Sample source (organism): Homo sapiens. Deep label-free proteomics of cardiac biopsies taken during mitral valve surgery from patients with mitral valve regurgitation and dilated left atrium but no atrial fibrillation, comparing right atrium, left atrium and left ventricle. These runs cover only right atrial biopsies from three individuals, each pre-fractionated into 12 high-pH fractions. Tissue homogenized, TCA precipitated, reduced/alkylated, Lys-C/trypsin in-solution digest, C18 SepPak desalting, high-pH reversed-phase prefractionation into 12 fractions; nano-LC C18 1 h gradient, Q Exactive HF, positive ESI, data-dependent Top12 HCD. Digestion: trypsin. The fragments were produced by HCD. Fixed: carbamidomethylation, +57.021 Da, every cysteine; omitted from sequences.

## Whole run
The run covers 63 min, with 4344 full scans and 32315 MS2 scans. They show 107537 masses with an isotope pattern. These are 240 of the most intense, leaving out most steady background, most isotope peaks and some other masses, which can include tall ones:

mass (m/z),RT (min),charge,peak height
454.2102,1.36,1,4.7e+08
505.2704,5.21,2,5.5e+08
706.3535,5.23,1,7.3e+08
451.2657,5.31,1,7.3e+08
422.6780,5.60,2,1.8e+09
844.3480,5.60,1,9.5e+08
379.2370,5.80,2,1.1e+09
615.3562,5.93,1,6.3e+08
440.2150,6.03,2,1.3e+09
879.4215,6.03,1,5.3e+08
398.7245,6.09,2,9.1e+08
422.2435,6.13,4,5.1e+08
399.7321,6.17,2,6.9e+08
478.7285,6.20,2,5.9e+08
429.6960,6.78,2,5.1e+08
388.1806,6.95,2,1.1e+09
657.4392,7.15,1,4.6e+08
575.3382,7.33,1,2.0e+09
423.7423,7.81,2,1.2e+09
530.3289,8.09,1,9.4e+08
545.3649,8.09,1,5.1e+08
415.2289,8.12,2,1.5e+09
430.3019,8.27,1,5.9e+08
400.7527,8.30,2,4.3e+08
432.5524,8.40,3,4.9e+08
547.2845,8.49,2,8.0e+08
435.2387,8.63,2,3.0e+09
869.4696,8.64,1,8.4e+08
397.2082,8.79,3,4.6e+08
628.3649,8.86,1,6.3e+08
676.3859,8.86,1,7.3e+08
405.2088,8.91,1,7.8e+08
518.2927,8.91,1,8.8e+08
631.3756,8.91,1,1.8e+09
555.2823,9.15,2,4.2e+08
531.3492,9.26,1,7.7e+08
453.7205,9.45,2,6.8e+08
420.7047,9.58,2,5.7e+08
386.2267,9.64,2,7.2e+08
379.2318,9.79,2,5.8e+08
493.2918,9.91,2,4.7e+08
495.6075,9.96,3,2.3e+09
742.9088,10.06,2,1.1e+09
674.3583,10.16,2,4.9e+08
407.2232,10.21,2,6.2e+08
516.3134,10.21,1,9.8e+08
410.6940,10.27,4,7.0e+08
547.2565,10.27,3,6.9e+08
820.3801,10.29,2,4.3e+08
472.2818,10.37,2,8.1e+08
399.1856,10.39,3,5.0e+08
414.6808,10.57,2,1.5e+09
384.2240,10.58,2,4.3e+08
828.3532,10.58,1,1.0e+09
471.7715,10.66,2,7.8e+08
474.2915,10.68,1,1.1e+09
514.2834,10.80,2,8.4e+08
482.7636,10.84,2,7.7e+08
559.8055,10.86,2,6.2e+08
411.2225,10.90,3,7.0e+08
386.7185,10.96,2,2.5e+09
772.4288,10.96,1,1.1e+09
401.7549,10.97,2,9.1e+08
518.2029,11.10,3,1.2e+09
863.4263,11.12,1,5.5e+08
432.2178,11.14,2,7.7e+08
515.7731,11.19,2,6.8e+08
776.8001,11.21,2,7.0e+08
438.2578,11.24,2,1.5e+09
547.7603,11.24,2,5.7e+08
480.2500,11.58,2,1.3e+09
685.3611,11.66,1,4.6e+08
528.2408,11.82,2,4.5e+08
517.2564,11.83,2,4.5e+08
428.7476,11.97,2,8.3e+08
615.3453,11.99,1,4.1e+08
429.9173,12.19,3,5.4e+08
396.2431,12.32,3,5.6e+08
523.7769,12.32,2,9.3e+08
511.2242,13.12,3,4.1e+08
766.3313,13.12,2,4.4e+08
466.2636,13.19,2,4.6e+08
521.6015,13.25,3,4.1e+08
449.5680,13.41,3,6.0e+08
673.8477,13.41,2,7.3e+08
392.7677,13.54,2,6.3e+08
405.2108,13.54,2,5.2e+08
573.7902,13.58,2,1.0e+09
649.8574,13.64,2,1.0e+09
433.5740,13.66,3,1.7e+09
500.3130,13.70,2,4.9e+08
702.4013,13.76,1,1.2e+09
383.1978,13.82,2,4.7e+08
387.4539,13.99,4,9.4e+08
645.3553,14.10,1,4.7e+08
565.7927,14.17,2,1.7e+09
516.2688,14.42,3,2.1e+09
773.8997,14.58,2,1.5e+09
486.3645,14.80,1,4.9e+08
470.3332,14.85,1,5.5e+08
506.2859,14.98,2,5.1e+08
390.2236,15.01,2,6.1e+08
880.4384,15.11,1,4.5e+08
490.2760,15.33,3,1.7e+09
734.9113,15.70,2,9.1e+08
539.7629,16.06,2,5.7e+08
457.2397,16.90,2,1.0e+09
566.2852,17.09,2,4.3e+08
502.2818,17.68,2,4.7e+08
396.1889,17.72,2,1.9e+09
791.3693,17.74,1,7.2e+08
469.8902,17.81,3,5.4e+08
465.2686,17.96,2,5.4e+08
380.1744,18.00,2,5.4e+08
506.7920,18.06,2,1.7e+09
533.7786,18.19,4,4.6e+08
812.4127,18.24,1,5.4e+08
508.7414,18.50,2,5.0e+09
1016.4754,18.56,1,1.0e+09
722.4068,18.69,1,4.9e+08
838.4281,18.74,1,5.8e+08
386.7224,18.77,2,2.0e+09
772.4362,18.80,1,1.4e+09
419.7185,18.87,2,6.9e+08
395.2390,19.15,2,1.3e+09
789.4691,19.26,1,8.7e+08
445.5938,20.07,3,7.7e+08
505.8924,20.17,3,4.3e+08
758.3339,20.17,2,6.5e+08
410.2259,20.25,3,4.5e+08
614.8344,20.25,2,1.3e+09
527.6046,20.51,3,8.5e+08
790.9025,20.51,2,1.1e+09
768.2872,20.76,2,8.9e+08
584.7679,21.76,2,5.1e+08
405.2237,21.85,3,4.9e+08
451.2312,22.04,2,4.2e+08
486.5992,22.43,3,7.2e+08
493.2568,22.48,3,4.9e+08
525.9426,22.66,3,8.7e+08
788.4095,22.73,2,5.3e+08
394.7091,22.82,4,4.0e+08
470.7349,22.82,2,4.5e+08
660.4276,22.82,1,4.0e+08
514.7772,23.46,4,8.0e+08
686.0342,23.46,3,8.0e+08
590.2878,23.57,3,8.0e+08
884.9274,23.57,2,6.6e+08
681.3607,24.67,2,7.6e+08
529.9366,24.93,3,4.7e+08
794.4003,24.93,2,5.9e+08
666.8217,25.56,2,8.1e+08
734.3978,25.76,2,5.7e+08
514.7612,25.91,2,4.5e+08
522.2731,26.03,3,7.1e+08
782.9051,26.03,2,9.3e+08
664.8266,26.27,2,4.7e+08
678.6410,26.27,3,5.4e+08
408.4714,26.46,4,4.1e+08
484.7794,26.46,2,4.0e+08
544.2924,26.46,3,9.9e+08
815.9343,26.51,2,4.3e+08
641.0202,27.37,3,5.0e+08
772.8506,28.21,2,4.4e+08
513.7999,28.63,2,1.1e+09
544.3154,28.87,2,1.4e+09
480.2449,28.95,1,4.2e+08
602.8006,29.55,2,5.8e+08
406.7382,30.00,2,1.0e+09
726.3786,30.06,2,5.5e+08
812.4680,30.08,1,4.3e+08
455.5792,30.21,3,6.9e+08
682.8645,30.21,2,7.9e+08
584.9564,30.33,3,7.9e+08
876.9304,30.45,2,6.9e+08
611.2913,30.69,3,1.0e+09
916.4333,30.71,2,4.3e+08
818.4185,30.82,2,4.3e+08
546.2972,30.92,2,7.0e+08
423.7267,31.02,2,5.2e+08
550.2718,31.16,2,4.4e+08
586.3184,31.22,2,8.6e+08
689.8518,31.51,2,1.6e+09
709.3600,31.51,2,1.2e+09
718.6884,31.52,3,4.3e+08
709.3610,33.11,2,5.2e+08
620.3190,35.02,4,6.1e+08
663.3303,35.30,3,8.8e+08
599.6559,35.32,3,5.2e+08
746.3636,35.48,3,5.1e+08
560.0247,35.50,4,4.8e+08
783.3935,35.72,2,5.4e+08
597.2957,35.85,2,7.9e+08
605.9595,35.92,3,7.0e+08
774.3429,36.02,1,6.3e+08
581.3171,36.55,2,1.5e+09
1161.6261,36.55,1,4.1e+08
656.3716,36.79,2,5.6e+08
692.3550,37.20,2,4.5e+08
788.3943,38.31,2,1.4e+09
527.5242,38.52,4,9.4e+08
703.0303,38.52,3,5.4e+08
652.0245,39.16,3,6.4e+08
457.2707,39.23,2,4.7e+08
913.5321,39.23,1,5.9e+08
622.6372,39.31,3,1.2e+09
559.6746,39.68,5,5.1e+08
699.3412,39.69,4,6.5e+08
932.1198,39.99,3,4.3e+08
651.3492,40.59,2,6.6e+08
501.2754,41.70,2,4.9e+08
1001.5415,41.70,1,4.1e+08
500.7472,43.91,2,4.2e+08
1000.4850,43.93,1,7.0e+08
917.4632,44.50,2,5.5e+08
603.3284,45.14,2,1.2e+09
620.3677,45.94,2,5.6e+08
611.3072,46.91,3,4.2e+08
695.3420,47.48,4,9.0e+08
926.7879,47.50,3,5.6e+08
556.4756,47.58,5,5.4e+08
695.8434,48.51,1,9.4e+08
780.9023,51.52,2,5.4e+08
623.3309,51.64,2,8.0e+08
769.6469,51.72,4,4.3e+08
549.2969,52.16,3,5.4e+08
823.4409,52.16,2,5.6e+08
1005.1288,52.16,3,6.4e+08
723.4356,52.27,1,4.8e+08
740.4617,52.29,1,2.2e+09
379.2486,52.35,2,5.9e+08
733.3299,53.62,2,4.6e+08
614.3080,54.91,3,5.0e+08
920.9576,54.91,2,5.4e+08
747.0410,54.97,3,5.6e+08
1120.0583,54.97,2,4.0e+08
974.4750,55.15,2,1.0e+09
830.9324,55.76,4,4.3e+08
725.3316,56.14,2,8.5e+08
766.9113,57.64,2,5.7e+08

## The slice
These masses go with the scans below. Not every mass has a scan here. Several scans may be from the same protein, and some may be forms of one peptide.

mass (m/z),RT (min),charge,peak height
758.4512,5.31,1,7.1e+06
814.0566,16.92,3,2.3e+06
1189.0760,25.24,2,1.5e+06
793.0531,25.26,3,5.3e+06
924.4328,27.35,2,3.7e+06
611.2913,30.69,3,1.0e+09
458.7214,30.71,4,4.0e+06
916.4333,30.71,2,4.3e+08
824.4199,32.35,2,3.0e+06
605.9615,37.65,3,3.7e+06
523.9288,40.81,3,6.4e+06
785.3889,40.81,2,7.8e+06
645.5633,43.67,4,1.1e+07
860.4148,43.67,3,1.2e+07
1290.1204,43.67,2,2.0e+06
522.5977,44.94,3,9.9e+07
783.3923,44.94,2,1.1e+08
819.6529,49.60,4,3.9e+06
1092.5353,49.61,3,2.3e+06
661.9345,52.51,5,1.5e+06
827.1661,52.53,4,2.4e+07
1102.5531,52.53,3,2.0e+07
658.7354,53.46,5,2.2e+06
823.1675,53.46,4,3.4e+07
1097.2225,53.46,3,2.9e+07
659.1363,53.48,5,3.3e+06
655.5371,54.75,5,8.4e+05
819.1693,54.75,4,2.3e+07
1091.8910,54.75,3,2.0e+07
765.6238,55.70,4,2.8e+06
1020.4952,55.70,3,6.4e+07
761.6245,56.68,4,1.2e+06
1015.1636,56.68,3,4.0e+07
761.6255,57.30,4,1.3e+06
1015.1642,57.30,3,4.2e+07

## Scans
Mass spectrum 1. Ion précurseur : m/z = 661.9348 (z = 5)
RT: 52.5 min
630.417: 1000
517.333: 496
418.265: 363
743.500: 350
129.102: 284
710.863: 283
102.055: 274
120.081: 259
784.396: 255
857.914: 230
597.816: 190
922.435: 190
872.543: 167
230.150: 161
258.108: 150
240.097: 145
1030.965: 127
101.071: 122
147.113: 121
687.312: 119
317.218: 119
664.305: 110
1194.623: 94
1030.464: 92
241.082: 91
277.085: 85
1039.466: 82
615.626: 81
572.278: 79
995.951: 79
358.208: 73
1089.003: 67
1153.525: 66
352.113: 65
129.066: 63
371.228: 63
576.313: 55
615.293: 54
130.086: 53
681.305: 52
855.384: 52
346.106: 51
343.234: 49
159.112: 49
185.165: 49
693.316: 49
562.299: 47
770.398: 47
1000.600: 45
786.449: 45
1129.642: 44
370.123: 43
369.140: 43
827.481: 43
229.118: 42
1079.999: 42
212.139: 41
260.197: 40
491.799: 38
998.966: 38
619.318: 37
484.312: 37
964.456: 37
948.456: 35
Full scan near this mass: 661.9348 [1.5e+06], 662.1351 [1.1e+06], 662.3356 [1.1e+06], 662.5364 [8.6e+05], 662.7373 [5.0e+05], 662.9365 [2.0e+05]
Peptide call: TKQFAPIHAEAPEFM[Oxidation]EM[Oxidation]SVEQEILVTGIK
Match confidence: firm, 99%
Other possibilities: none
Labelled peaks: immonium Q (101.071), immonium E (102.055), immonium F (120.081), y1-H2O (129.102), y1-NH3 (130.086), y1 (147.113), y3^2 (159.112), b2-H2O (212.139), internal-VE (229.118), b2 (230.150), internal-EQ-H2O (240.097), internal-EQ (258.108), y2 (260.197), internal-M[Oxidation]E (277.085), y3 (317.218), b3 (358.208), internal-LVTG (371.228), y4 (418.265), y9-H2O^2 (491.799), y5 (517.333), b10^2 (562.299), b15^3 (572.278), b5 (576.313), b11^2 (597.816), b16^3 (615.293), b16^3 iso1 (615.626), internal-PIHAEA (619.318), y6 (630.417), b17^3 (664.305), b18^3 (693.316), b13^2 (710.863), y7 (743.500), b14^2 (784.396), b7 (786.449), b15^2 (857.914), y8 (872.543), b16^2 (922.435), b17^2 (995.951), y9 (1000.600), b18-H2O^2 (1030.464), b18-NH3^2 (1030.965), b18^2 (1039.466), b19-H2O^2 (1079.999), b19^2 (1089.003), y10 (1129.642), b20^2 (1153.525), b11 (1194.623)

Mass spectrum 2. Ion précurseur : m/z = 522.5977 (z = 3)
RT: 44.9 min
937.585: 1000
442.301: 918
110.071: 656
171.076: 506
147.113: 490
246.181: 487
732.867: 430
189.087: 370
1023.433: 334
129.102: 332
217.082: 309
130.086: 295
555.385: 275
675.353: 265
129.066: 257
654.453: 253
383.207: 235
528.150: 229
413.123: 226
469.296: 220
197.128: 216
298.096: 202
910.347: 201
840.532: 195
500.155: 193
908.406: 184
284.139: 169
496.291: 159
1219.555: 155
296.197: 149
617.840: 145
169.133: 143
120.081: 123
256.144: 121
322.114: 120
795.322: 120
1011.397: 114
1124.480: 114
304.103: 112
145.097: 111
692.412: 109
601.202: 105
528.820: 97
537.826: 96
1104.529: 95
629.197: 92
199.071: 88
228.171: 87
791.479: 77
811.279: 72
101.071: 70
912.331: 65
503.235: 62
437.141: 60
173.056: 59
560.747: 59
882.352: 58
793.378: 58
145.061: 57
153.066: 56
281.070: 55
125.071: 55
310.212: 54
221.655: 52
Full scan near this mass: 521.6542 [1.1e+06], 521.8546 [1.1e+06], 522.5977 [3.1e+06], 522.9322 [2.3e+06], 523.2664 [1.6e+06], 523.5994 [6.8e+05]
Peptide call: TDDCHPWVLPVVK
Match confidence: firm, 99%
Other possibilities: none
Labelled peaks: immonium H (110.071), y1-H2O (129.102), y1-NH3 (130.086), y1 (147.113), internal-PV-CO (169.133), a2 (189.087), internal-PV (197.128), b2-H2O (199.071), b2 (217.082), y4^2 (221.655), y2-H2O (228.171), y2 (246.181), internal-PW-CO (256.144), internal-PW (284.139), internal-PVV (296.197), internal-CH (298.096), internal-VLP (310.212), internal-PWV (383.207), internal-DCH (413.123), y4 (442.301), y8^2 (469.296), internal-PWVL (496.291), internal-DDCH (528.150), y9^2 (537.826), y5 (555.385), a5 (601.202), y10^2 (617.840), b5 (629.197), y6 (654.453), y11^2 (675.353), internal-PWVLPV (692.412), y12^2 (732.867), y7 (840.532), b7 (912.331), y8 (937.585), b8 (1011.397), b9 (1124.480)

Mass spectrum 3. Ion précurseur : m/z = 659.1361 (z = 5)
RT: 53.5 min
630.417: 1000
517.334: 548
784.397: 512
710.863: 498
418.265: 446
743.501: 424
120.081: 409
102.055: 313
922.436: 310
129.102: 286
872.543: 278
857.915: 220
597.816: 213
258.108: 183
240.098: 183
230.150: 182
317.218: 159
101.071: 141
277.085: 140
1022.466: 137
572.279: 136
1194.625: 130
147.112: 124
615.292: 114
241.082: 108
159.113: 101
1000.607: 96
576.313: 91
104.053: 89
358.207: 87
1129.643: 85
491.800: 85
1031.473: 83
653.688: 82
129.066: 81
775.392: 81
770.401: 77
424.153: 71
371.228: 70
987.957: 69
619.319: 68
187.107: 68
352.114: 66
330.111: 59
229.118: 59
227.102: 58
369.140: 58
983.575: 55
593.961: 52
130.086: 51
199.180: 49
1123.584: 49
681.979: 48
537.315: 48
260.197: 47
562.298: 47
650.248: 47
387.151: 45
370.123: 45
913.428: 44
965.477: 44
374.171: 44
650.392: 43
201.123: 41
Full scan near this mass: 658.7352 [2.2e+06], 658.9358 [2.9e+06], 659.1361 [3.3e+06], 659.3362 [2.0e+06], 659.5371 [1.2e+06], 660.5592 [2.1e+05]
Peptide call: TKQFAPIHAEAPEFM[Oxidation]EMSVEQEILVTGIK with an M+2 precursor
Match confidence: firm, 99%
Other possibilities: none
Labelled peaks: immonium Q (101.071), immonium E (102.055), immonium M (104.053), immonium F (120.081), y1-H2O (129.102), y1-NH3 (130.086), y1 (147.112), y3^2 (159.113), internal-SV (187.107), y4-NH3^2 (201.123), internal-PE (227.102), internal-VE (229.118), b2 (230.150), internal-EQ-H2O (240.098), internal-EQ (258.108), y2 (260.197), internal-M[Oxidation]E (277.085), y3 (317.218), b3 (358.207), internal-EQE-H2O (369.140), internal-LVTG (371.228), internal-PEF (374.171), internal-EQE (387.151), y4 (418.265), internal-EFM[Oxidation] (424.153), y9-H2O^2 (491.800), y5 (517.334), b10^2 (562.298), b15^3 (572.279), b5 (576.313), b11^2 (597.816), b16^3 (615.292), internal-PIHAEA (619.319), y6 (630.417), internal-PEFM[Oxidation]E (650.248), b13^2 (710.863), y7 (743.501), b14-H2O^2 (775.392), b14^2 (784.397), b15^2 (857.915), y8 (872.543), b16-H2O^2 (913.428), b16^2 (922.436), y9-NH3 (983.575), b17^2 (987.957), y9 (1000.607), b18-H2O^2 (1022.466), b18^2 (1031.473), b10 (1123.584), y10 (1129.643), b11 (1194.625)

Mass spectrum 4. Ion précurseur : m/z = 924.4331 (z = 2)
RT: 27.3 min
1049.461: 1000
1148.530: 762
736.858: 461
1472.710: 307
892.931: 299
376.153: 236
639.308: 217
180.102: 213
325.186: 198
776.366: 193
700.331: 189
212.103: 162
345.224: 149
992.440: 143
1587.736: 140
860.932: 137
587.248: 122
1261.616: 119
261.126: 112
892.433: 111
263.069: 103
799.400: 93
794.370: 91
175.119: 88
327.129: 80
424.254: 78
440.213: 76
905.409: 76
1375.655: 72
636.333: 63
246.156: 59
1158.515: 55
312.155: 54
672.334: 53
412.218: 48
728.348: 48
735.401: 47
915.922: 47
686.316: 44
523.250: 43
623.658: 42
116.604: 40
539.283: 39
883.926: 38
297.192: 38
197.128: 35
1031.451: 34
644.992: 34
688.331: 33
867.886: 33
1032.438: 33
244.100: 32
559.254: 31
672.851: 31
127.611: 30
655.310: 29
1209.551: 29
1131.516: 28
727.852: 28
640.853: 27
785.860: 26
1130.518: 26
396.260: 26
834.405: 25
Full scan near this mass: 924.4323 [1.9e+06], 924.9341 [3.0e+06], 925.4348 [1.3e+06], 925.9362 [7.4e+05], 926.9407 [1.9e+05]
Peptide call: no confident match

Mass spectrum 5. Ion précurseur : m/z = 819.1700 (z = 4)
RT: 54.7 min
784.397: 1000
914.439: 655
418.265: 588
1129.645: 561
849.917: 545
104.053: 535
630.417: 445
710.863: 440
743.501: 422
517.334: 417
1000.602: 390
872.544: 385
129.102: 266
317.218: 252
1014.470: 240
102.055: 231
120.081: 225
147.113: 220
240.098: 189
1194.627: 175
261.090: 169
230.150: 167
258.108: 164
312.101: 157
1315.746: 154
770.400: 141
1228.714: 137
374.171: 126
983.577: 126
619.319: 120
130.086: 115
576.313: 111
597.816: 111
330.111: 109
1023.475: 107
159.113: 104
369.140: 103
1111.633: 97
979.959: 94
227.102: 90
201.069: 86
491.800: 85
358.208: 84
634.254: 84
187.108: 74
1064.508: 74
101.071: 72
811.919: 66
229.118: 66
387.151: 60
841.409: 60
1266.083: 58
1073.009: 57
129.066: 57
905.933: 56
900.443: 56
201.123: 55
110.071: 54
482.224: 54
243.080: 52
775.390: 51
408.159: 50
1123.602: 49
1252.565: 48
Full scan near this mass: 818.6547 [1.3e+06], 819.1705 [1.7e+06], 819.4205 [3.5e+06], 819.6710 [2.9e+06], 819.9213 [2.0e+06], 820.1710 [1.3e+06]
Compared with scan 1, this peptide measures about 31.99 Da lighter. The peaks in common include scan 1's y3^2, y4, y5, y6, y7, y8, y9 and y10. Shifted by that mass, divided by the ion's charge: scan 1's b17^2 to 979.959, b18^2 to 1023.475, b19^2 to 1073.009.
Peptide call: TKQFAPIHAEAPEFMEMSVEQEILVTGIK
Match confidence: firm, 99%
Other possibilities: none
Labelled peaks: immonium Q (101.071), immonium E (102.055), immonium M (104.053), immonium H (110.071), immonium F (120.081), y1-H2O (129.102), y1-NH3 (130.086), y1 (147.113), y3^2 (159.113), internal-SV (187.108), y4-NH3^2 (201.123), internal-PE (227.102), internal-VE (229.118), b2 (230.150), internal-EQ-H2O (240.098), internal-ME-H2O (243.080), internal-EQ (258.108), internal-ME (261.090), y3 (317.218), b3 (358.208), internal-EQE-H2O (369.140), internal-PEF (374.171), internal-EQE (387.151), internal-EFM (408.159), y4 (418.265), y9-H2O^2 (491.800), y5 (517.334), b5 (576.313), b11^2 (597.816), internal-PIHAEA (619.319), y6 (630.417), internal-PEFME (634.254), b13^2 (710.863), y7 (743.501), b14-H2O^2 (775.390), b14^2 (784.397), b15-NH3^2 (841.409), b15^2 (849.917), y8 (872.544), b16-NH3^2 (905.933), b16^2 (914.439), b17^2 (979.959), y9-NH3 (983.577), y9 (1000.602), b18-H2O^2 (1014.470), b18^2 (1023.475), b19^2 (1073.009), y10-H2O (1111.633), y10 (1129.645), b11 (1194.627), y11 (1228.714), b22^2 (1266.083), y12 (1315.746)

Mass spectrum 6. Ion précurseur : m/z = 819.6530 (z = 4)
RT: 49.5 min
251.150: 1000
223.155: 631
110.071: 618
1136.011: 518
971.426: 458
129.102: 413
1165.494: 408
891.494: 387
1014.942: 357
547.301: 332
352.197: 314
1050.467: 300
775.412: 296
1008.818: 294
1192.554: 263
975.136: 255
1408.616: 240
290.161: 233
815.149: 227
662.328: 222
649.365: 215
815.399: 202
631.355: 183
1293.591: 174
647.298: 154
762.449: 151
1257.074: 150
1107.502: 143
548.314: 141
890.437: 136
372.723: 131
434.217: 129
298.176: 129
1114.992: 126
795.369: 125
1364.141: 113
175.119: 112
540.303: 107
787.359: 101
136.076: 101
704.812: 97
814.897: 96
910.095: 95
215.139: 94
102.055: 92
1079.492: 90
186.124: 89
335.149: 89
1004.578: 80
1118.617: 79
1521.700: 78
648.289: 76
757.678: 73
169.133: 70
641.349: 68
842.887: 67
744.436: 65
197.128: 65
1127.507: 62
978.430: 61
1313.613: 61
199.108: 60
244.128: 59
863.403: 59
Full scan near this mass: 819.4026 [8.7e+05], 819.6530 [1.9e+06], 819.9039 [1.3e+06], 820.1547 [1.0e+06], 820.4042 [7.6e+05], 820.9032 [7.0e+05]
Peptide call: HLTPVTLELGGKSPCYIDKDCDLDIVCR with an M+1 precursor
Match confidence: firm, 99%
Other possibilities: none
Labelled peaks: immonium E (102.055), immonium H (110.071), immonium Y (136.076), internal-PV-CO (169.133), y1 (175.119), internal-GK (186.124), internal-PV (197.128), internal-TP (199.108), internal-LT (215.139), a2 (223.155), internal-DK (244.128), b2 (251.150), internal-TPV (298.176), y2 (335.149), b3 (352.197), b7-H2O^2 (372.723), y3 (434.217), internal-PVTLE (540.303), y4 (547.301), b5 (548.314), b6-H2O (631.355), y10^2 (647.298), b6 (649.365), y5 (662.328), y11^2 (704.812), b7-H2O (744.436), y19^3 (757.678), b7 (762.449), y6 (775.412), y20^3 (795.369), p-H2O^4 (814.897), p-NH3^4 (815.149), p-NH3^4 iso1 (815.399), y13^2 (842.887), y7 (890.437), b8 (891.494), b24^3 (910.095), y15^2 (971.426), y25^3 (975.136), b9 (1004.578), y26^3 (1008.818), y16^2 (1014.942), y8 (1050.467), y18^2 (1107.502), b11 (1118.617), y19-NH3^2 (1127.507), y19^2 (1136.011), y9 (1165.494), y20^2 (1192.554), y21^2 (1257.074), y10 (1293.591), y22^2 (1313.613), y23^2 (1364.141), y11 (1408.616), y12 (1521.700)

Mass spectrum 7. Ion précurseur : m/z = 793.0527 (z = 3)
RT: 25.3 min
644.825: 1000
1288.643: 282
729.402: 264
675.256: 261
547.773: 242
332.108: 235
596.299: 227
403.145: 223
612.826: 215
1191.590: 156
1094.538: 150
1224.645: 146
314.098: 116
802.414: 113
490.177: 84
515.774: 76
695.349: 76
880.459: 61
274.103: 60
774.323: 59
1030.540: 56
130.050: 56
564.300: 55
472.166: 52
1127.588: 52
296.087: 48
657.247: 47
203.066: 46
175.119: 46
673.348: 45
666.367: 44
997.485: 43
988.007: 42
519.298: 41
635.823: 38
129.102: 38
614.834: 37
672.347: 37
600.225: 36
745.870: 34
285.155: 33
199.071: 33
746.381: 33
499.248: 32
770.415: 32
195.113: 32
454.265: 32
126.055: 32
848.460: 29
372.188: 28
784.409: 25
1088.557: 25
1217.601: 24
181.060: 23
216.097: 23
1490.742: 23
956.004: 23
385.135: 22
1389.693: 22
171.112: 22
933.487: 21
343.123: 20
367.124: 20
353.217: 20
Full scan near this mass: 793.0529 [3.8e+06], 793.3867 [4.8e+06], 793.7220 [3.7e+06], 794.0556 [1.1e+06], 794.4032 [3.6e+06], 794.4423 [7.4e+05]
Peptide call: [Acetyl]-SSDASQGVITTPPPPSM[Oxidation]PHKER
Match confidence: firm, 99%
Other possibilities: none
Labelled peaks: b1 (130.050), y1 (175.119), internal-PP (195.113), b2-H2O (199.071), internal-SD (203.066), internal-SQ (216.097), internal-SDA (274.103), internal-QGV (285.155), b3-H2O (314.098), b3 (332.108), internal-SQGV (372.188), b4-H2O (385.135), b4 (403.145), b5-H2O (472.166), b5 (490.177), y8^2 (499.248), y9-CH4SO^2 (515.774), y9^2 (547.773), y10-CH4SO^2 (564.300), y10^2 (596.299), b6-H2O (600.225), y11-CH4SO^2 (612.826), y11-H2O^2 (635.823), y11^2 (644.825), b7-H2O (657.247), y5 (666.367), b7 (675.256), y12^2 (695.349), y13^2 (745.870), y14-CH4SO^2 (770.415), b8 (774.323), y14^2 (802.414), y16-CH4SO^2 (848.460), y16^2 (880.459), y8-CH4SO (933.487), y18-CH4SO^2 (956.004), y18^2 (988.007), y8 (997.485), y9-CH4SO (1030.540), y9 (1094.538), y10-CH4SO (1127.588), y10 (1191.590), y11-CH4SO (1224.645), y11 (1288.643), y12 (1389.693), y13 (1490.742)

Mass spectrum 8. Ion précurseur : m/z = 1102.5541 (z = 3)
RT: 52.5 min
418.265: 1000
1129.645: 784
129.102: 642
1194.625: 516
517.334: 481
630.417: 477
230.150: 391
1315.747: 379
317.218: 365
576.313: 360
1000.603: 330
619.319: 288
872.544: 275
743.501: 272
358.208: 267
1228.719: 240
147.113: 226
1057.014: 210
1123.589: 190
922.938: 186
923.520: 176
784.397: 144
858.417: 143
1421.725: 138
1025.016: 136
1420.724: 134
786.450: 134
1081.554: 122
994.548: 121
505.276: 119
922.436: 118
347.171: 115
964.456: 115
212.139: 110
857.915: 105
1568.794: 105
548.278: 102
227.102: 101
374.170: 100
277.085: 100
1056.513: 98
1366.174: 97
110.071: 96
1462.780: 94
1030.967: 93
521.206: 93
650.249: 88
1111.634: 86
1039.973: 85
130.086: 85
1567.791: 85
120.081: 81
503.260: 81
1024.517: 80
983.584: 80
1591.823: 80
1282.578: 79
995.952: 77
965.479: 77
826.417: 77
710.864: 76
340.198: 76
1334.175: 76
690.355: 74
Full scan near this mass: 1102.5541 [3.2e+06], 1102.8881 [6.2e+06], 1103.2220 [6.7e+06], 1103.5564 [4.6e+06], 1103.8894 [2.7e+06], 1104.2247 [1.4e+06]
The same neutral mass as scan 1, in a different charge state and at about the same time. Shared peaks include that scan's y3, y4, y5, y6, y7, y8, y9 and y10.
Peptide call: TKQFAPIHAEAPEFM[Oxidation]EM[Oxidation]SVEQEILVTGIK
Match confidence: firm, 99%
Other possibilities: none
Labelled peaks: immonium H (110.071), immonium F (120.081), y1-H2O (129.102), y1-NH3 (130.086), y1 (147.113), b2-H2O (212.139), internal-PE (227.102), b2 (230.150), internal-M[Oxidation]E (277.085), y3 (317.218), b3-H2O (340.198), internal-QFA (347.171), b3 (358.208), internal-PEF (374.170), y4 (418.265), b4 (505.276), y5 (517.334), internal-PEFM[Oxidation] (521.206), internal-PIHAE (548.278), b5 (576.313), internal-PIHAEA (619.319), y6 (630.417), internal-PEFM[Oxidation]E (650.249), b13^2 (710.864), y7 (743.501), b14^2 (784.397), b7 (786.450), b15^2 (857.915), b15^2 iso1 (858.417), y8 (872.544), b16^2 (922.436), b16^2 iso1 (922.938), y9-NH3 (983.584), b9 (994.548), b17^2 (995.952), y9 (1000.603), y18-CH4SO^2 (1024.517), y18-CH4SO^2 iso1 (1025.016), y18^2 (1056.513), y18^2 iso1 (1057.014), y10-H2O (1111.634), b10 (1123.589), y10 (1129.645), b11 (1194.625), y11 (1228.719), y12 (1315.747), b13 (1420.724), b13 iso1 (1421.725), y13 (1462.780), b14 (1567.791), b14 iso1 (1568.794), y14 (1591.823)

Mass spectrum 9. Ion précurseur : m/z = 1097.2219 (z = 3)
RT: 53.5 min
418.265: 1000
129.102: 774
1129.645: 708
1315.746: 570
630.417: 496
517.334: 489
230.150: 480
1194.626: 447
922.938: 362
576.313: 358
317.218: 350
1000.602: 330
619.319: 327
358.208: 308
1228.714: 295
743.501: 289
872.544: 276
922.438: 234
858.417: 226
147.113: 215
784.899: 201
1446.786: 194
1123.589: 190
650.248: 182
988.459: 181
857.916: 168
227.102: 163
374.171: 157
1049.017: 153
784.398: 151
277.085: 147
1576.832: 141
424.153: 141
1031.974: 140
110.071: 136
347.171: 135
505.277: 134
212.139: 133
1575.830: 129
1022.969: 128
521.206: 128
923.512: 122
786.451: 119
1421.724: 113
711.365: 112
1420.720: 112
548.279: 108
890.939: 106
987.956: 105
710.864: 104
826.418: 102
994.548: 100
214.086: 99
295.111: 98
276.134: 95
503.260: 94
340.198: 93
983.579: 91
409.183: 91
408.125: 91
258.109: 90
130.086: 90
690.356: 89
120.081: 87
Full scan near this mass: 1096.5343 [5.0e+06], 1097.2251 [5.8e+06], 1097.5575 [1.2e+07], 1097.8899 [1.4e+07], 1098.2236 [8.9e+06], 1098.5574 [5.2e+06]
Against scan 1, the neutral mass is about 15.99 Da lighter. Recurring here: that scan's y3, y4, y5, y6, y7, y8, y9 and y10. Moved by the same mass, divided by the ion's charge: that scan's b17^2 to 987.956.
Peptide call: TKQFAPIHAEAPEFM[Oxidation]EMSVEQEILVTGIK
Match confidence: firm, 99%
Other possibilities: none
Labelled peaks: immonium H (110.071), immonium F (120.081), y1-H2O (129.102), y1-NH3 (130.086), y1 (147.113), b2-H2O (212.139), internal-PE (227.102), b2 (230.150), internal-EQ (258.109), internal-QF (276.134), internal-M[Oxidation]E (277.085), internal-FM[Oxidation] (295.111), y3 (317.218), b3-H2O (340.198), internal-QFA (347.171), b3 (358.208), internal-PEF (374.171), internal-M[Oxidation]EM (408.125), internal-HAEA (409.183), y4 (418.265), internal-EFM[Oxidation] (424.153), b4 (505.277), y5 (517.334), internal-PEFM[Oxidation] (521.206), internal-PIHAE (548.279), b5 (576.313), internal-PIHAEA (619.319), y6 (630.417), internal-PEFM[Oxidation]E (650.248), b13^2 (710.864), b13^2 iso1 (711.365), y7 (743.501), b14^2 (784.398), b14^2 iso1 (784.899), b7 (786.451), b15^2 (857.916), b15^2 iso1 (858.417), y8 (872.544), b16^2 (922.438), b16^2 iso1 (922.938), b8 (923.512), y9-NH3 (983.579), b17^2 (987.956), b17^2 iso1 (988.459), b9 (994.548), y9 (1000.602), b18-NH3^2 (1022.969), b10 (1123.589), y10 (1129.645), b11 (1194.626), y11 (1228.714), y12 (1315.746), b13 (1420.720), b13 iso1 (1421.724), y13 (1446.786), y14 (1575.830), y14 iso1 (1576.832)

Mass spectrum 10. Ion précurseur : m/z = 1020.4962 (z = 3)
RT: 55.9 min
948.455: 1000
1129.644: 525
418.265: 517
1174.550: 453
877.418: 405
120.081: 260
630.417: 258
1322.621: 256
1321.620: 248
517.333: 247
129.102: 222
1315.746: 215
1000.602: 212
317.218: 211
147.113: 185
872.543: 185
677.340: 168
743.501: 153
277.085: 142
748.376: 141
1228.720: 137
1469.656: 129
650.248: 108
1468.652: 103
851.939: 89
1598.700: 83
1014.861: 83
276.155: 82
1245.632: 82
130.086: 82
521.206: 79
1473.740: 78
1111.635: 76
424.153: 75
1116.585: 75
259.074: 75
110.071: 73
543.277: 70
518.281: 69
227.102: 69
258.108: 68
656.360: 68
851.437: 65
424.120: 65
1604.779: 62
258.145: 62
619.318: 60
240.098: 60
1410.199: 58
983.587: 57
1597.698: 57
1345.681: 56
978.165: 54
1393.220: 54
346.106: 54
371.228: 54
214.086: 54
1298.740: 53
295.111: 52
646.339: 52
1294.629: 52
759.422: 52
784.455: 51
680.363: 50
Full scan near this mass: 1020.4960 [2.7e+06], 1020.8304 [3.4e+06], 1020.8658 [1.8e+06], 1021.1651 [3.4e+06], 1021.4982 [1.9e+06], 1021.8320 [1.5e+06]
Relative to scan 9, the neutral mass is about 230.18 Da lighter. The peaks in common include scan 9's y5, y6, y7, y8, y9, y10, y11 and y12.
Peptide call: [Gln->pyro-Glu]-QFAPIHAEAPEFM[Oxidation]EM[Oxidation]SVEQEILVTGIK
Match confidence: firm, 99%
Other possibilities: none
Labelled peaks: immonium H (110.071), immonium F (120.081), y1-H2O (129.102), y1-NH3 (130.086), y1 (147.113), internal-PE (227.102), internal-EQ-H2O (240.098), internal-EQ (258.108), internal-VTG (258.145), internal-M[Oxidation]E-H2O (259.074), internal-M[Oxidation]E (277.085), internal-FM[Oxidation] (295.111), y3 (317.218), internal-LVTG (371.228), y4 (418.265), internal-M[Oxidation]EM[Oxidation] (424.120), internal-EFM[Oxidation] (424.153), y5 (517.333), internal-PEFM[Oxidation] (521.206), internal-PIHAEA (619.318), y6 (630.417), internal-PEFM[Oxidation]E (650.248), b6 (677.340), y7 (743.501), b7 (748.376), y8 (872.543), b8 (877.418), b9 (948.455), y9 (1000.602), y10-H2O (1111.635), y10 (1129.644), b11 (1174.550), y11 (1228.720), y12 (1315.746), b12 (1321.620), b12 iso1 (1322.621), b13 (1468.652), b13 iso1 (1469.656), b14 (1597.698), b14 iso1 (1598.700)

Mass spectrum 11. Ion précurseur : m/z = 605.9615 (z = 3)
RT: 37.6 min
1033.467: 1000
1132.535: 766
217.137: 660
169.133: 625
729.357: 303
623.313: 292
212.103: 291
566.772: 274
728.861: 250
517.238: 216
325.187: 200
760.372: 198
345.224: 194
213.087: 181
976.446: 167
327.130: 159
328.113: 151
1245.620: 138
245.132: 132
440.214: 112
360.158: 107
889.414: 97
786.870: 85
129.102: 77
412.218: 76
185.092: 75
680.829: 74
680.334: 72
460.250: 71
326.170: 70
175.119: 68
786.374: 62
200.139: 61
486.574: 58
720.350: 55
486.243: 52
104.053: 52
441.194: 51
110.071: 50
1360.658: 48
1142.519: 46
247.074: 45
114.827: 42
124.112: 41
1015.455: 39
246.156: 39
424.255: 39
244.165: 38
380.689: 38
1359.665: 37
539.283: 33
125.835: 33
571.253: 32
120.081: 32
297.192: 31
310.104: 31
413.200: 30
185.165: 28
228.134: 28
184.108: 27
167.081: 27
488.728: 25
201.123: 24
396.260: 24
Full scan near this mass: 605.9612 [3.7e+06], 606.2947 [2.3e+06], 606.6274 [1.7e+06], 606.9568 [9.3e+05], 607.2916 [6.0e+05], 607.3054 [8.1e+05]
Peptide call: IMDPNIVGSEHYDVAR
Match confidence: firm, 99%
Other possibilities: none
Labelled peaks: immonium M (104.053), immonium H (110.071), y1 (175.119), internal-PN-CO (184.108), internal-DP-CO (185.092), internal-NI-CO (200.139), internal-PN (212.103), internal-DP (213.087), a2 (217.137), internal-NI (228.134), b2 (245.132), y2 (246.156), internal-MD (247.074), internal-PNI (325.187), internal-DPN (327.130), y3 (345.224), b3 (360.158), y6^2 (380.689), internal-PNIV (424.255), internal-DPNI (440.214), y4 (460.250), y13^3 (486.243), y13^3 iso1 (486.574), y8^2 (488.728), y9^2 (517.238), y10^2 (566.772), b5 (571.253), y5 (623.313), y12^2 (680.334), y13-NH3^2 (720.350), y13^2 (728.861), y13^2 iso1 (729.357), y6 (760.372), y14^2 (786.374), y14^2 iso1 (786.870), y7 (889.414), y8 (976.446), y9-H2O (1015.455), y9 (1033.467), y10 (1132.535), y11 (1245.620), y12 (1359.665), y12 iso1 (1360.658)

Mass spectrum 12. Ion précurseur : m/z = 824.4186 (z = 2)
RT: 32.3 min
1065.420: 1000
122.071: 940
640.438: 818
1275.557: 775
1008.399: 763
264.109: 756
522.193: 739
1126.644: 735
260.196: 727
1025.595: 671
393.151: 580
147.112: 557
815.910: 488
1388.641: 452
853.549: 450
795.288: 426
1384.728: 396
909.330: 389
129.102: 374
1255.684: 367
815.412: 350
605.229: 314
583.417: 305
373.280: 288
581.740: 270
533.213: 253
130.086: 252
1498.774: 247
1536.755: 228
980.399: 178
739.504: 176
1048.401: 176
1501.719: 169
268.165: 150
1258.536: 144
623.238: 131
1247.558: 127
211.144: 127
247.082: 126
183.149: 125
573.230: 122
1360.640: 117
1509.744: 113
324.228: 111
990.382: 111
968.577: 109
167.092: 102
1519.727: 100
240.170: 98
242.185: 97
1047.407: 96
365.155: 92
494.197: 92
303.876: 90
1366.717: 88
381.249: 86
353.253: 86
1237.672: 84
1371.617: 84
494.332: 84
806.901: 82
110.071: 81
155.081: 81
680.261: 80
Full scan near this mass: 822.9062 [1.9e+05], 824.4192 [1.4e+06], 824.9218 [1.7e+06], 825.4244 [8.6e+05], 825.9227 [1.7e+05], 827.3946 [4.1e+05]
Peptide call: unidentified

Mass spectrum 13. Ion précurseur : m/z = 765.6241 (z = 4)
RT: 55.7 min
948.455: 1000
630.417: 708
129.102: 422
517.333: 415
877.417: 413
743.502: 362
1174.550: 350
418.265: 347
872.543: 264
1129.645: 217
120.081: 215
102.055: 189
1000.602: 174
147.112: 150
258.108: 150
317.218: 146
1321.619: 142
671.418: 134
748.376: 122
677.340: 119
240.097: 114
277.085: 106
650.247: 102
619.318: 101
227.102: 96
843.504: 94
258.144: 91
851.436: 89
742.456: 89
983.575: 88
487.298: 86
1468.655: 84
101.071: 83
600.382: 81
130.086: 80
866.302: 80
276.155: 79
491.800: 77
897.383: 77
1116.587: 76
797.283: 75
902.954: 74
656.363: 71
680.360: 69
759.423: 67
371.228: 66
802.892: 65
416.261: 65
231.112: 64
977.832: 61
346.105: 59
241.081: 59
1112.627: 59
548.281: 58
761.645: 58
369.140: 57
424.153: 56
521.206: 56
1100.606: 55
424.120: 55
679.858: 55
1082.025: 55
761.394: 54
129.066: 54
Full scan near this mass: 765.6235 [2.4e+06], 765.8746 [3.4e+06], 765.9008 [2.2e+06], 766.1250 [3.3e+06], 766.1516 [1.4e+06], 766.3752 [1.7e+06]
The same neutral mass as scan 10, in a different charge state and at about the same time. Recurring here: that scan's y3, y4, y5, y6, y7, y8, y9 and y10.
Peptide call: [Gln->pyro-Glu]-QFAPIHAEAPEFM[Oxidation]EM[Oxidation]SVEQEILVTGIK
Match confidence: firm, 99%
Other possibilities: none
Labelled peaks: immonium Q (101.071), immonium E (102.055), immonium F (120.081), y1-H2O (129.102), y1-NH3 (130.086), y1 (147.112), internal-PE (227.102), a2 (231.112), internal-EQ-H2O (240.097), internal-EQ (258.108), internal-VTG (258.144), internal-M[Oxidation]E (277.085), y3 (317.218), internal-LVTG (371.228), y4 (418.265), internal-M[Oxidation]EM[Oxidation] (424.120), internal-EFM[Oxidation] (424.153), y9-H2O^2 (491.800), y5 (517.333), internal-PEFM[Oxidation] (521.206), internal-PIHAE (548.281), internal-PIHAEA (619.318), y6 (630.417), internal-PEFM[Oxidation]E (650.247), b6 (677.340), y7 (743.502), b7 (748.376), internal-PEFM[Oxidation]EM[Oxidation] (797.283), y8 (872.543), b8 (877.417), b9 (948.455), y9-NH3 (983.575), y9 (1000.602), y10-NH3 (1112.627), y10 (1129.645), b11 (1174.550), b12 (1321.619), b13 (1468.655)

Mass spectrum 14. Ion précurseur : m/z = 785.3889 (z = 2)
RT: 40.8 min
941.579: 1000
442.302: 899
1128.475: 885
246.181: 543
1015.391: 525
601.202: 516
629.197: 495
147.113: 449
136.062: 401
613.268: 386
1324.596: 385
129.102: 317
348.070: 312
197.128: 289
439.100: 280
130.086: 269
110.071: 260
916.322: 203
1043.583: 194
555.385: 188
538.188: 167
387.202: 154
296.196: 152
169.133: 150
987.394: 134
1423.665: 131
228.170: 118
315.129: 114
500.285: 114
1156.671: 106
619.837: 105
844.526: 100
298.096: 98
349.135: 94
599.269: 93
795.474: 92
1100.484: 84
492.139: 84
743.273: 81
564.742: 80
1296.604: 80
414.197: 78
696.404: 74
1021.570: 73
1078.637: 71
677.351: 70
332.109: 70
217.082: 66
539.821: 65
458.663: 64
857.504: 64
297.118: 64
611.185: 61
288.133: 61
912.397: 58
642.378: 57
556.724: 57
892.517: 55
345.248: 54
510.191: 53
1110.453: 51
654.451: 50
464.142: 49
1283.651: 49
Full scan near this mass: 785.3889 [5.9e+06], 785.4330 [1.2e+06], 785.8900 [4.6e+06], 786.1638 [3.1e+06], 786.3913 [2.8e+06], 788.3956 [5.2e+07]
Relative to scan 2, this peptide measures about 3.99 Da heavier. Shared peaks include that scan's b2, b5, y1, y2, y4, y5 and y6. Moved by the same mass: that scan's b7 to 916.322, b8 to 1015.391, b9 to 1128.475, y7 to 844.526, y8 to 941.579.
Peptide call: TDDCHPW[Trp->Kynurenin]VLPVVK
Match confidence: good, 90%
Other possibilities: none
Labelled peaks: immonium H (110.071), y1-H2O (129.102), y1-NH3 (130.086), y1 (147.113), internal-PV-CO (169.133), internal-PV (197.128), b2 (217.082), y2-H2O (228.170), y2 (246.181), internal-PW[Trp->Kynurenin] (288.133), internal-PVV (296.196), internal-CH (298.096), b3 (332.109), y3 (345.248), internal-PW[Trp->Kynurenin]V (387.202), y4 (442.302), b7^2 (458.663), a4 (464.142), b4 (492.139), internal-PW[Trp->Kynurenin]VL (500.285), y9^2 (539.821), y5 (555.385), b9^2 (564.742), a5 (601.202), b5-H2O (611.185), b10^2 (613.268), y10^2 (619.837), b5 (629.197), y6 (654.451), y11^2 (677.351), internal-PW[Trp->Kynurenin]VLPV (696.404), y7 (844.526), b7 (916.322), y8 (941.579), a8 (987.394), b8 (1015.391), y9 (1078.637), a9 (1100.484), b9 (1128.475), a11 (1296.604), b11 (1324.596), b12 (1423.665)

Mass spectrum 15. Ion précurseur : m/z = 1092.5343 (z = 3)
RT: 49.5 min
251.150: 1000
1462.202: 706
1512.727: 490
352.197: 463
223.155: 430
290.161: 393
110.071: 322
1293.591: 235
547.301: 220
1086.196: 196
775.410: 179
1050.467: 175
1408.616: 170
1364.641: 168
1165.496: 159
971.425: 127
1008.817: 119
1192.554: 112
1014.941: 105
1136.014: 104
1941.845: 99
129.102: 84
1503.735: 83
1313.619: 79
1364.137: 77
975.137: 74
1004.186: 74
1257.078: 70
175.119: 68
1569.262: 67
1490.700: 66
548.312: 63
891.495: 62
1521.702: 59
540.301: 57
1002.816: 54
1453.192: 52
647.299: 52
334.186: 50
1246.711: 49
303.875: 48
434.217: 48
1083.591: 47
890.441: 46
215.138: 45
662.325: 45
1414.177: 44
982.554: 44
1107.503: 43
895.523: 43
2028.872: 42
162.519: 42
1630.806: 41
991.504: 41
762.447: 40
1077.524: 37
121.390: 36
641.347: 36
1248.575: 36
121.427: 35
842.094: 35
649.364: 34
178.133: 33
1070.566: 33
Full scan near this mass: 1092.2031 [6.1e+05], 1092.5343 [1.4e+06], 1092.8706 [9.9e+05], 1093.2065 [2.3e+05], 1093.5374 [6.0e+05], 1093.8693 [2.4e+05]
Peptide call: HLTPVTLELGGKSPCYIDKDCDLDIVCR with an M+1 precursor
Match confidence: firm, 99%
Other possibilities: none
Labelled peaks: immonium H (110.071), y1 (175.119), internal-LT (215.138), a2 (223.155), b2 (251.150), b3-H2O (334.186), b3 (352.197), y3 (434.217), internal-PVTLE (540.301), y4 (547.301), b5 (548.312), y10^2 (647.299), b6 (649.364), y5 (662.325), b7 (762.447), y6 (775.410), y7 (890.441), b8 (891.495), y15^2 (971.425), y25^3 (975.137), b18^2 (991.504), y26^3 (1008.817), y16^2 (1014.941), y8 (1050.467), p-H2O^3 (1086.196), y18^2 (1107.503), y19^2 (1136.014), y9 (1165.496), y20^2 (1192.554), b12 (1246.711), y21^2 (1257.078), y10 (1293.591), y22^2 (1313.619), y23^2 (1364.137), b24^2 (1364.641), y11 (1408.616), y25-H2O^2 (1453.192), y25^2 (1462.202), y26^2 (1512.727), y12 (1521.702), y27^2 (1569.262), y15 (1941.845), y16 (2028.872)

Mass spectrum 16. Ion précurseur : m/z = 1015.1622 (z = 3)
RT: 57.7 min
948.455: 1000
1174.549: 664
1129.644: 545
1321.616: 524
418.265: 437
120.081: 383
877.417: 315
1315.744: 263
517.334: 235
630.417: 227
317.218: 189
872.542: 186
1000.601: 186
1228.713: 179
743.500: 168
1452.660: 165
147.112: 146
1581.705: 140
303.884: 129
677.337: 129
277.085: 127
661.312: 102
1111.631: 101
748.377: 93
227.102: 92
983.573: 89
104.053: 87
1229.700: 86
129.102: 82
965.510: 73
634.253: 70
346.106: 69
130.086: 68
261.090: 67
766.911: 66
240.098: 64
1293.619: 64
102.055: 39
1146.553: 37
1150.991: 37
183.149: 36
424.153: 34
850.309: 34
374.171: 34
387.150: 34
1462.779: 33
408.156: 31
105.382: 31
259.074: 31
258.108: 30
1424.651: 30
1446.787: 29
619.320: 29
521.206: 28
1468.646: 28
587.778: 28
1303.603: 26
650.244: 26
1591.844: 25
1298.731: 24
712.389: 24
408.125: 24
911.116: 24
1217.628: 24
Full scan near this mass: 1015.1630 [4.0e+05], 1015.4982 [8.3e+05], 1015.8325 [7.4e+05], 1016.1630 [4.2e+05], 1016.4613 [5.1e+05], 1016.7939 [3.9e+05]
Relative to scan 10, the neutral mass is about 16.00 Da lighter. Recurring here: that scan's y5, y6, y7, y8, y9, y10, y11 and y12. Shifted by that mass: that scan's b13 to 1452.660, b14 to 1581.705.
Peptide call: [Gln->pyro-Glu]-QFAPIHAEAPEFMEM[Oxidation]SVEQEILVTGIK
Match confidence: good, 95%
Other possibilities: none
Labelled peaks: immonium E (102.055), immonium M (104.053), immonium F (120.081), y1-H2O (129.102), y1-NH3 (130.086), y1 (147.112), internal-PE (227.102), internal-EQ-H2O (240.098), internal-EQ (258.108), internal-EM[Oxidation]-H2O (259.074), internal-ME (261.090), internal-EM[Oxidation] (277.085), y3 (317.218), internal-PEF (374.171), internal-EQE (387.150), internal-MEM[Oxidation] (408.125), internal-EFM (408.156), y4 (418.265), y5 (517.334), b11^2 (587.778), internal-PIHAEA (619.320), y6 (630.417), internal-PEFME (634.253), b12^2 (661.312), b6 (677.337), y7 (743.500), b7 (748.377), y8 (872.542), b8 (877.417), b9 (948.455), y9-NH3 (983.573), y9 (1000.601), y10-H2O (1111.631), y10 (1129.644), a11 (1146.553), b20^2 (1150.991), b11 (1174.549), y11 (1228.713), a12 (1293.619), b12-H2O (1303.603), y12 (1315.744), b12 (1321.616), b13 (1452.660), y13 (1462.779), b14 (1581.705)

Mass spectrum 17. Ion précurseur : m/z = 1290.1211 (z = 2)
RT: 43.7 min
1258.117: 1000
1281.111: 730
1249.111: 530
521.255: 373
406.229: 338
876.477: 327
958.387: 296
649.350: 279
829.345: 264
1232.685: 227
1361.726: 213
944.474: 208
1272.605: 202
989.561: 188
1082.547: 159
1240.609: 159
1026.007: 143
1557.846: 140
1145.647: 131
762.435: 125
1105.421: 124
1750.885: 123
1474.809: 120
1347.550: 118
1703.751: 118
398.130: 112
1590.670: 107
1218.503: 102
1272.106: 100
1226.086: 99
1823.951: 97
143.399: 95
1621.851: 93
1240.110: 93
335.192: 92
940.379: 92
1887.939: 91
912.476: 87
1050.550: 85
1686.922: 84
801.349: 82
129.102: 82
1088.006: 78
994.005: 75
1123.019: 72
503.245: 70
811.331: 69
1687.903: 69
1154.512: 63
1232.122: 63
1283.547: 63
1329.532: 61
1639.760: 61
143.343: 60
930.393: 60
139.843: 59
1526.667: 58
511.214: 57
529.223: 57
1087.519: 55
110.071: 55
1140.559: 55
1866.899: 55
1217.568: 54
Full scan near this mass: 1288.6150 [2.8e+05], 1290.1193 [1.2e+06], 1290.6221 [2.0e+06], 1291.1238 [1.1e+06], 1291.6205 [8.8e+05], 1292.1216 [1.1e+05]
Peptide call: EGNDLYHEM[Oxidation]IESGVINLKDATSK
Match confidence: firm, 99%
Other possibilities: none
Labelled peaks: immonium H (110.071), y1-H2O (129.102), y3 (335.192), b4-H2O (398.130), y4 (406.229), y5-H2O (503.245), b5-H2O (511.214), y5 (521.255), b5 (529.223), y6 (649.350), y7 (762.435), a7 (801.349), b7-H2O (811.331), b7 (829.345), y8 (876.477), y17-CH4SO^2 (912.476), a8 (930.393), b8-H2O (940.379), y17^2 (944.474), b8 (958.387), y9 (989.561), y18-CH4SO^2 (994.005), y18^2 (1026.007), y19-CH4SO^2 (1050.550), y19^2 (1082.547), b9 (1105.421), b20^2 (1123.019), y11 (1145.647), b10-CH4SO (1154.512), b10 (1218.503), y12 (1232.685), p-CH4SO^2 (1258.117), p-H2O^2 (1281.111), b11-CH4SO (1283.547), b11-H2O (1329.532), b11 (1347.550), y13 (1361.726), y14 (1474.809), b14-CH4SO (1526.667), y15-CH4SO (1557.846), b14 (1590.670), y15 (1621.851), b15-CH4SO (1639.760), b15 (1703.751), y16 (1750.885), y17-CH4SO (1823.951), y17 (1887.939)

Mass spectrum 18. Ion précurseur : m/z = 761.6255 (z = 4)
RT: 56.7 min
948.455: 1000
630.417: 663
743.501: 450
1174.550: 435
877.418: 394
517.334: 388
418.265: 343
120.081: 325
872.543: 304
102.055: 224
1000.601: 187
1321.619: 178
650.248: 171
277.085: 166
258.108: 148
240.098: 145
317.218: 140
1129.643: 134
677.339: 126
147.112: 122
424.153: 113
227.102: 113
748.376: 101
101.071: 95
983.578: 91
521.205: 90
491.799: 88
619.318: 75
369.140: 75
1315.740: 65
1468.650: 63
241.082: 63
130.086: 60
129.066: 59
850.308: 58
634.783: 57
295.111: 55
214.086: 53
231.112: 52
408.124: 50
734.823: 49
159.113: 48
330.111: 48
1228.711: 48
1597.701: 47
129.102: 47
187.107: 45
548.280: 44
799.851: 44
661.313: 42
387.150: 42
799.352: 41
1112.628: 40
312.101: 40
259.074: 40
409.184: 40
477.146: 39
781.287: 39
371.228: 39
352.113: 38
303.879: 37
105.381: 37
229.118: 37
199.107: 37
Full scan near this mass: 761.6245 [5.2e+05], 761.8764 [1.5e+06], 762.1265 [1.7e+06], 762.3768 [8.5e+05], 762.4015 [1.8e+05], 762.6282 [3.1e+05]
The same neutral mass as scan 16, at another charge. A modification may sit on another residue here, which would move the fragments between the two sites. The peaks in common include scan 16's y5, y6, y7, y8, y9, y10, y11 and y12.
Peptide call: [Gln->pyro-Glu]-QFAPIHAEAPEFM[Oxidation]EMSVEQEILVTGIK
Match confidence: firm, 98%
Other possibilities: none
Labelled peaks: immonium Q (101.071), immonium E (102.055), immonium F (120.081), y1-H2O (129.102), y1-NH3 (130.086), y1 (147.112), y3^2 (159.113), internal-SV (187.107), internal-PE-CO (199.107), internal-PE (227.102), internal-VE (229.118), a2 (231.112), internal-EQ-H2O (240.098), internal-EQ (258.108), internal-M[Oxidation]E-H2O (259.074), internal-M[Oxidation]E (277.085), internal-FM[Oxidation] (295.111), y3 (317.218), internal-EQE-H2O (369.140), internal-LVTG (371.228), internal-EQE (387.150), internal-M[Oxidation]EM (408.124), b4-H2O (409.184), y4 (418.265), internal-EFM[Oxidation] (424.153), y9-H2O^2 (491.799), y5 (517.334), internal-PEFM[Oxidation] (521.205), internal-PIHAE (548.280), internal-PIHAEA (619.318), y6 (630.417), internal-PEFM[Oxidation]E (650.248), b12^2 (661.313), b6 (677.339), b13^2 (734.823), y7 (743.501), b7 (748.376), internal-PEFM[Oxidation]EM (781.287), b14^2 (799.352), b14^2 iso1 (799.851), y8 (872.543), b8 (877.418), b9 (948.455), y9-NH3 (983.578), y9 (1000.601), y10 (1129.643), b11 (1174.550), y11 (1228.711), y12 (1315.740), b12 (1321.619), b13 (1468.650), b14 (1597.701)

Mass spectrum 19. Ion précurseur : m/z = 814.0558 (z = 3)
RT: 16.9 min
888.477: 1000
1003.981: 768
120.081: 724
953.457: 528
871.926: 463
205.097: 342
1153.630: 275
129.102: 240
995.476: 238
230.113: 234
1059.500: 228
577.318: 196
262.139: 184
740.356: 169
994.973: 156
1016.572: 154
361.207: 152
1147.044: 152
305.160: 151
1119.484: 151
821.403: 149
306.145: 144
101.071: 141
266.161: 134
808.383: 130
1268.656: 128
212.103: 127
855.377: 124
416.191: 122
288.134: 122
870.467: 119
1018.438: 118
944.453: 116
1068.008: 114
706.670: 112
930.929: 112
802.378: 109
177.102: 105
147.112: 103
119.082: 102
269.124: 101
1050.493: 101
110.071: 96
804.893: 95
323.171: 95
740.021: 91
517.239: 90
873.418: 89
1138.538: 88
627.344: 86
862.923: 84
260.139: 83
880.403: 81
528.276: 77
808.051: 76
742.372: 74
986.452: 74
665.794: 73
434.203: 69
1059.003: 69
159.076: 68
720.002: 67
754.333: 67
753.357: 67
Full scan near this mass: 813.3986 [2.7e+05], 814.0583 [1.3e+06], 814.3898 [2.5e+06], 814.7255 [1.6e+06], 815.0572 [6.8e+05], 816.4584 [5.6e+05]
Peptide call: not identified

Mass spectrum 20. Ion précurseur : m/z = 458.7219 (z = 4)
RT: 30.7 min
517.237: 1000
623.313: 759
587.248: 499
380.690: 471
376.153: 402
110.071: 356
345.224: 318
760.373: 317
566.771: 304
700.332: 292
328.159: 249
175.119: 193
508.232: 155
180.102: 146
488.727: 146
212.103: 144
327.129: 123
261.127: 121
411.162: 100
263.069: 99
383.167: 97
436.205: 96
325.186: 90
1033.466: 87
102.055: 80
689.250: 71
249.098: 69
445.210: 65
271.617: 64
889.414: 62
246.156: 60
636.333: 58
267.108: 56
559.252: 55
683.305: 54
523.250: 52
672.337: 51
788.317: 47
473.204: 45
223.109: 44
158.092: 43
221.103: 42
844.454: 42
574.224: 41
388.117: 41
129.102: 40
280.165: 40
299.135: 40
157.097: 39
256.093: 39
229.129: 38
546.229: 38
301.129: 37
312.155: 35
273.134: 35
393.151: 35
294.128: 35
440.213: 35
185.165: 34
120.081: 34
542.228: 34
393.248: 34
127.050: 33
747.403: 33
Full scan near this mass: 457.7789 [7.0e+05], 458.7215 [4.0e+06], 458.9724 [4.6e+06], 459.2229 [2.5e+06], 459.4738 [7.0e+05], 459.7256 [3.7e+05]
Against scan 11, this peptide measures about 16.00 Da heavier. Shared peaks include that scan's y5, y6, y6^2, y7, y8^2, y9, y9^2 and y10^2. Moved by the same mass: scan 11's b2 to 261.127, b3 to 376.153, b5 to 587.248.
Peptide call: IM[Oxidation]DPNIVGSEHYDVAR
Match confidence: firm, 99%
Other possibilities: none
Labelled peaks: immonium E (102.055), immonium H (110.071), internal-VG-CO (129.102), internal-VG (157.097), y1-NH3 (158.092), y1 (175.119), internal-PN (212.103), y2-NH3 (229.129), y2 (246.156), internal-EH-H2O (249.098), b2 (261.127), internal-M[Oxidation]D (263.069), internal-EH (267.108), internal-HY-CO (273.134), internal-HY (301.129), b3-CH4SO (312.155), internal-PNI (325.186), internal-DPN (327.129), y3 (345.224), b3 (376.153), y6^2 (380.690), internal-GSEH (411.162), y7-H2O^2 (436.205), internal-DPNI (440.213), y7^2 (445.210), b4 (473.204), y8^2 (488.727), y9-H2O^2 (508.232), y9^2 (517.237), b5-CH4SO (523.250), a5 (559.252), y10^2 (566.771), b5 (587.248), y5 (623.313), b6-CH4SO (636.333), a6 (672.337), b6-NH3 (683.305), b6 (700.332), y6 (760.373), y7 (889.414), y9 (1033.466)

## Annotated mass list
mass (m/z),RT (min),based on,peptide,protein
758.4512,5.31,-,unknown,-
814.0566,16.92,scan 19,unknown,-
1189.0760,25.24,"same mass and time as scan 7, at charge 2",[Acetyl]-SSDASQGVITTPPPPSM[Oxidation]PHKER,ADD3
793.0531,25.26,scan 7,[Acetyl]-SSDASQGVITTPPPPSM[Oxidation]PHKER,ADD3
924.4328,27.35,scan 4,unknown,-
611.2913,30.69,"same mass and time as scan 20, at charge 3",IM[Oxidation]DPNIVGSEHYDVAR,ATP5F1B
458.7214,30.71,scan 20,IM[Oxidation]DPNIVGSEHYDVAR,ATP5F1B
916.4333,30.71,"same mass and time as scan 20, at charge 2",IM[Oxidation]DPNIVGSEHYDVAR,ATP5F1B
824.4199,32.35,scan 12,unknown,-
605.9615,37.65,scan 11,IMDPNIVGSEHYDVAR,ATP5F1B
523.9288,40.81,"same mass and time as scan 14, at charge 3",TDDCHPW[Trp->Kynurenin]VLPVVK,GOT1
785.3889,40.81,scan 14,TDDCHPW[Trp->Kynurenin]VLPVVK,GOT1
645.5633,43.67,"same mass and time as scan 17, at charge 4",EGNDLYHEM[Oxidation]IESGVINLKDATSK,ATP5F1B
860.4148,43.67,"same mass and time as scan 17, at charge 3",EGNDLYHEM[Oxidation]IESGVINLKDATSK,ATP5F1B
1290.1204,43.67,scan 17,EGNDLYHEM[Oxidation]IESGVINLKDATSK,ATP5F1B
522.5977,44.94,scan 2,TDDCHPWVLPVVK,GOT1
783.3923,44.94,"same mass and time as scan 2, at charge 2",TDDCHPWVLPVVK,GOT1
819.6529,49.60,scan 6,HLTPVTLELGGKSPCYIDKDCDLDIVCR with an M+1 precursor,ALDH3A2
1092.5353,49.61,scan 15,HLTPVTLELGGKSPCYIDKDCDLDIVCR with an M+1 precursor,ALDH3A2
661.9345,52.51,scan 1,TKQFAPIHAEAPEFM[Oxidation]EM[Oxidation]SVEQEILVTGIK,ATP5F1B
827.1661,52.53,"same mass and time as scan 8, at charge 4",TKQFAPIHAEAPEFM[Oxidation]EM[Oxidation]SVEQEILVTGIK,ATP5F1B
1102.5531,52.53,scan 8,TKQFAPIHAEAPEFM[Oxidation]EM[Oxidation]SVEQEILVTGIK,ATP5F1B
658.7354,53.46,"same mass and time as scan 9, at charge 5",TKQFAPIHAEAPEFM[Oxidation]EMSVEQEILVTGIK,ATP5F1B
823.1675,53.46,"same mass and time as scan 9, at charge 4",TKQFAPIHAEAPEFM[Oxidation]EMSVEQEILVTGIK,ATP5F1B
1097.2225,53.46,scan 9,TKQFAPIHAEAPEFM[Oxidation]EMSVEQEILVTGIK,ATP5F1B
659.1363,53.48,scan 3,TKQFAPIHAEAPEFM[Oxidation]EMSVEQEILVTGIK with an M+2 precursor,ATP5F1B
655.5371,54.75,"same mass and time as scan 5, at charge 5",TKQFAPIHAEAPEFMEMSVEQEILVTGIK,ATP5F1B
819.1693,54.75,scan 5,TKQFAPIHAEAPEFMEMSVEQEILVTGIK,ATP5F1B
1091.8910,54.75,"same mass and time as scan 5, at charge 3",TKQFAPIHAEAPEFMEMSVEQEILVTGIK,ATP5F1B
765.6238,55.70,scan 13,[Gln->pyro-Glu]-QFAPIHAEAPEFM[Oxidation]EM[Oxidation]SVEQEILVTGIK,ATP5F1B
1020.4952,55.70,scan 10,[Gln->pyro-Glu]-QFAPIHAEAPEFM[Oxidation]EM[Oxidation]SVEQEILVTGIK,ATP5F1B
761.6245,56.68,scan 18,[Gln->pyro-Glu]-QFAPIHAEAPEFM[Oxidation]EMSVEQEILVTGIK,ATP5F1B
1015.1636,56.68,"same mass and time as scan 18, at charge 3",[Gln->pyro-Glu]-QFAPIHAEAPEFM[Oxidation]EMSVEQEILVTGIK,ATP5F1B
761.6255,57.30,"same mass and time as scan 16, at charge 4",[Gln->pyro-Glu]-QFAPIHAEAPEFMEM[Oxidation]SVEQEILVTGIK,ATP5F1B
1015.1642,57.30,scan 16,[Gln->pyro-Glu]-QFAPIHAEAPEFMEM[Oxidation]SVEQEILVTGIK,ATP5F1B

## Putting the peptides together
- Scans 1, 3, 5, 8, 9, 10, 11, 13, 16, 17, 18 and 20: 4 peptides of ATP synthase F(1) complex subunit beta, mitochondrial (ATP5F1B, P06576). These scans cover residues 160-188, 242-264 and 407-422 of its 529 residues.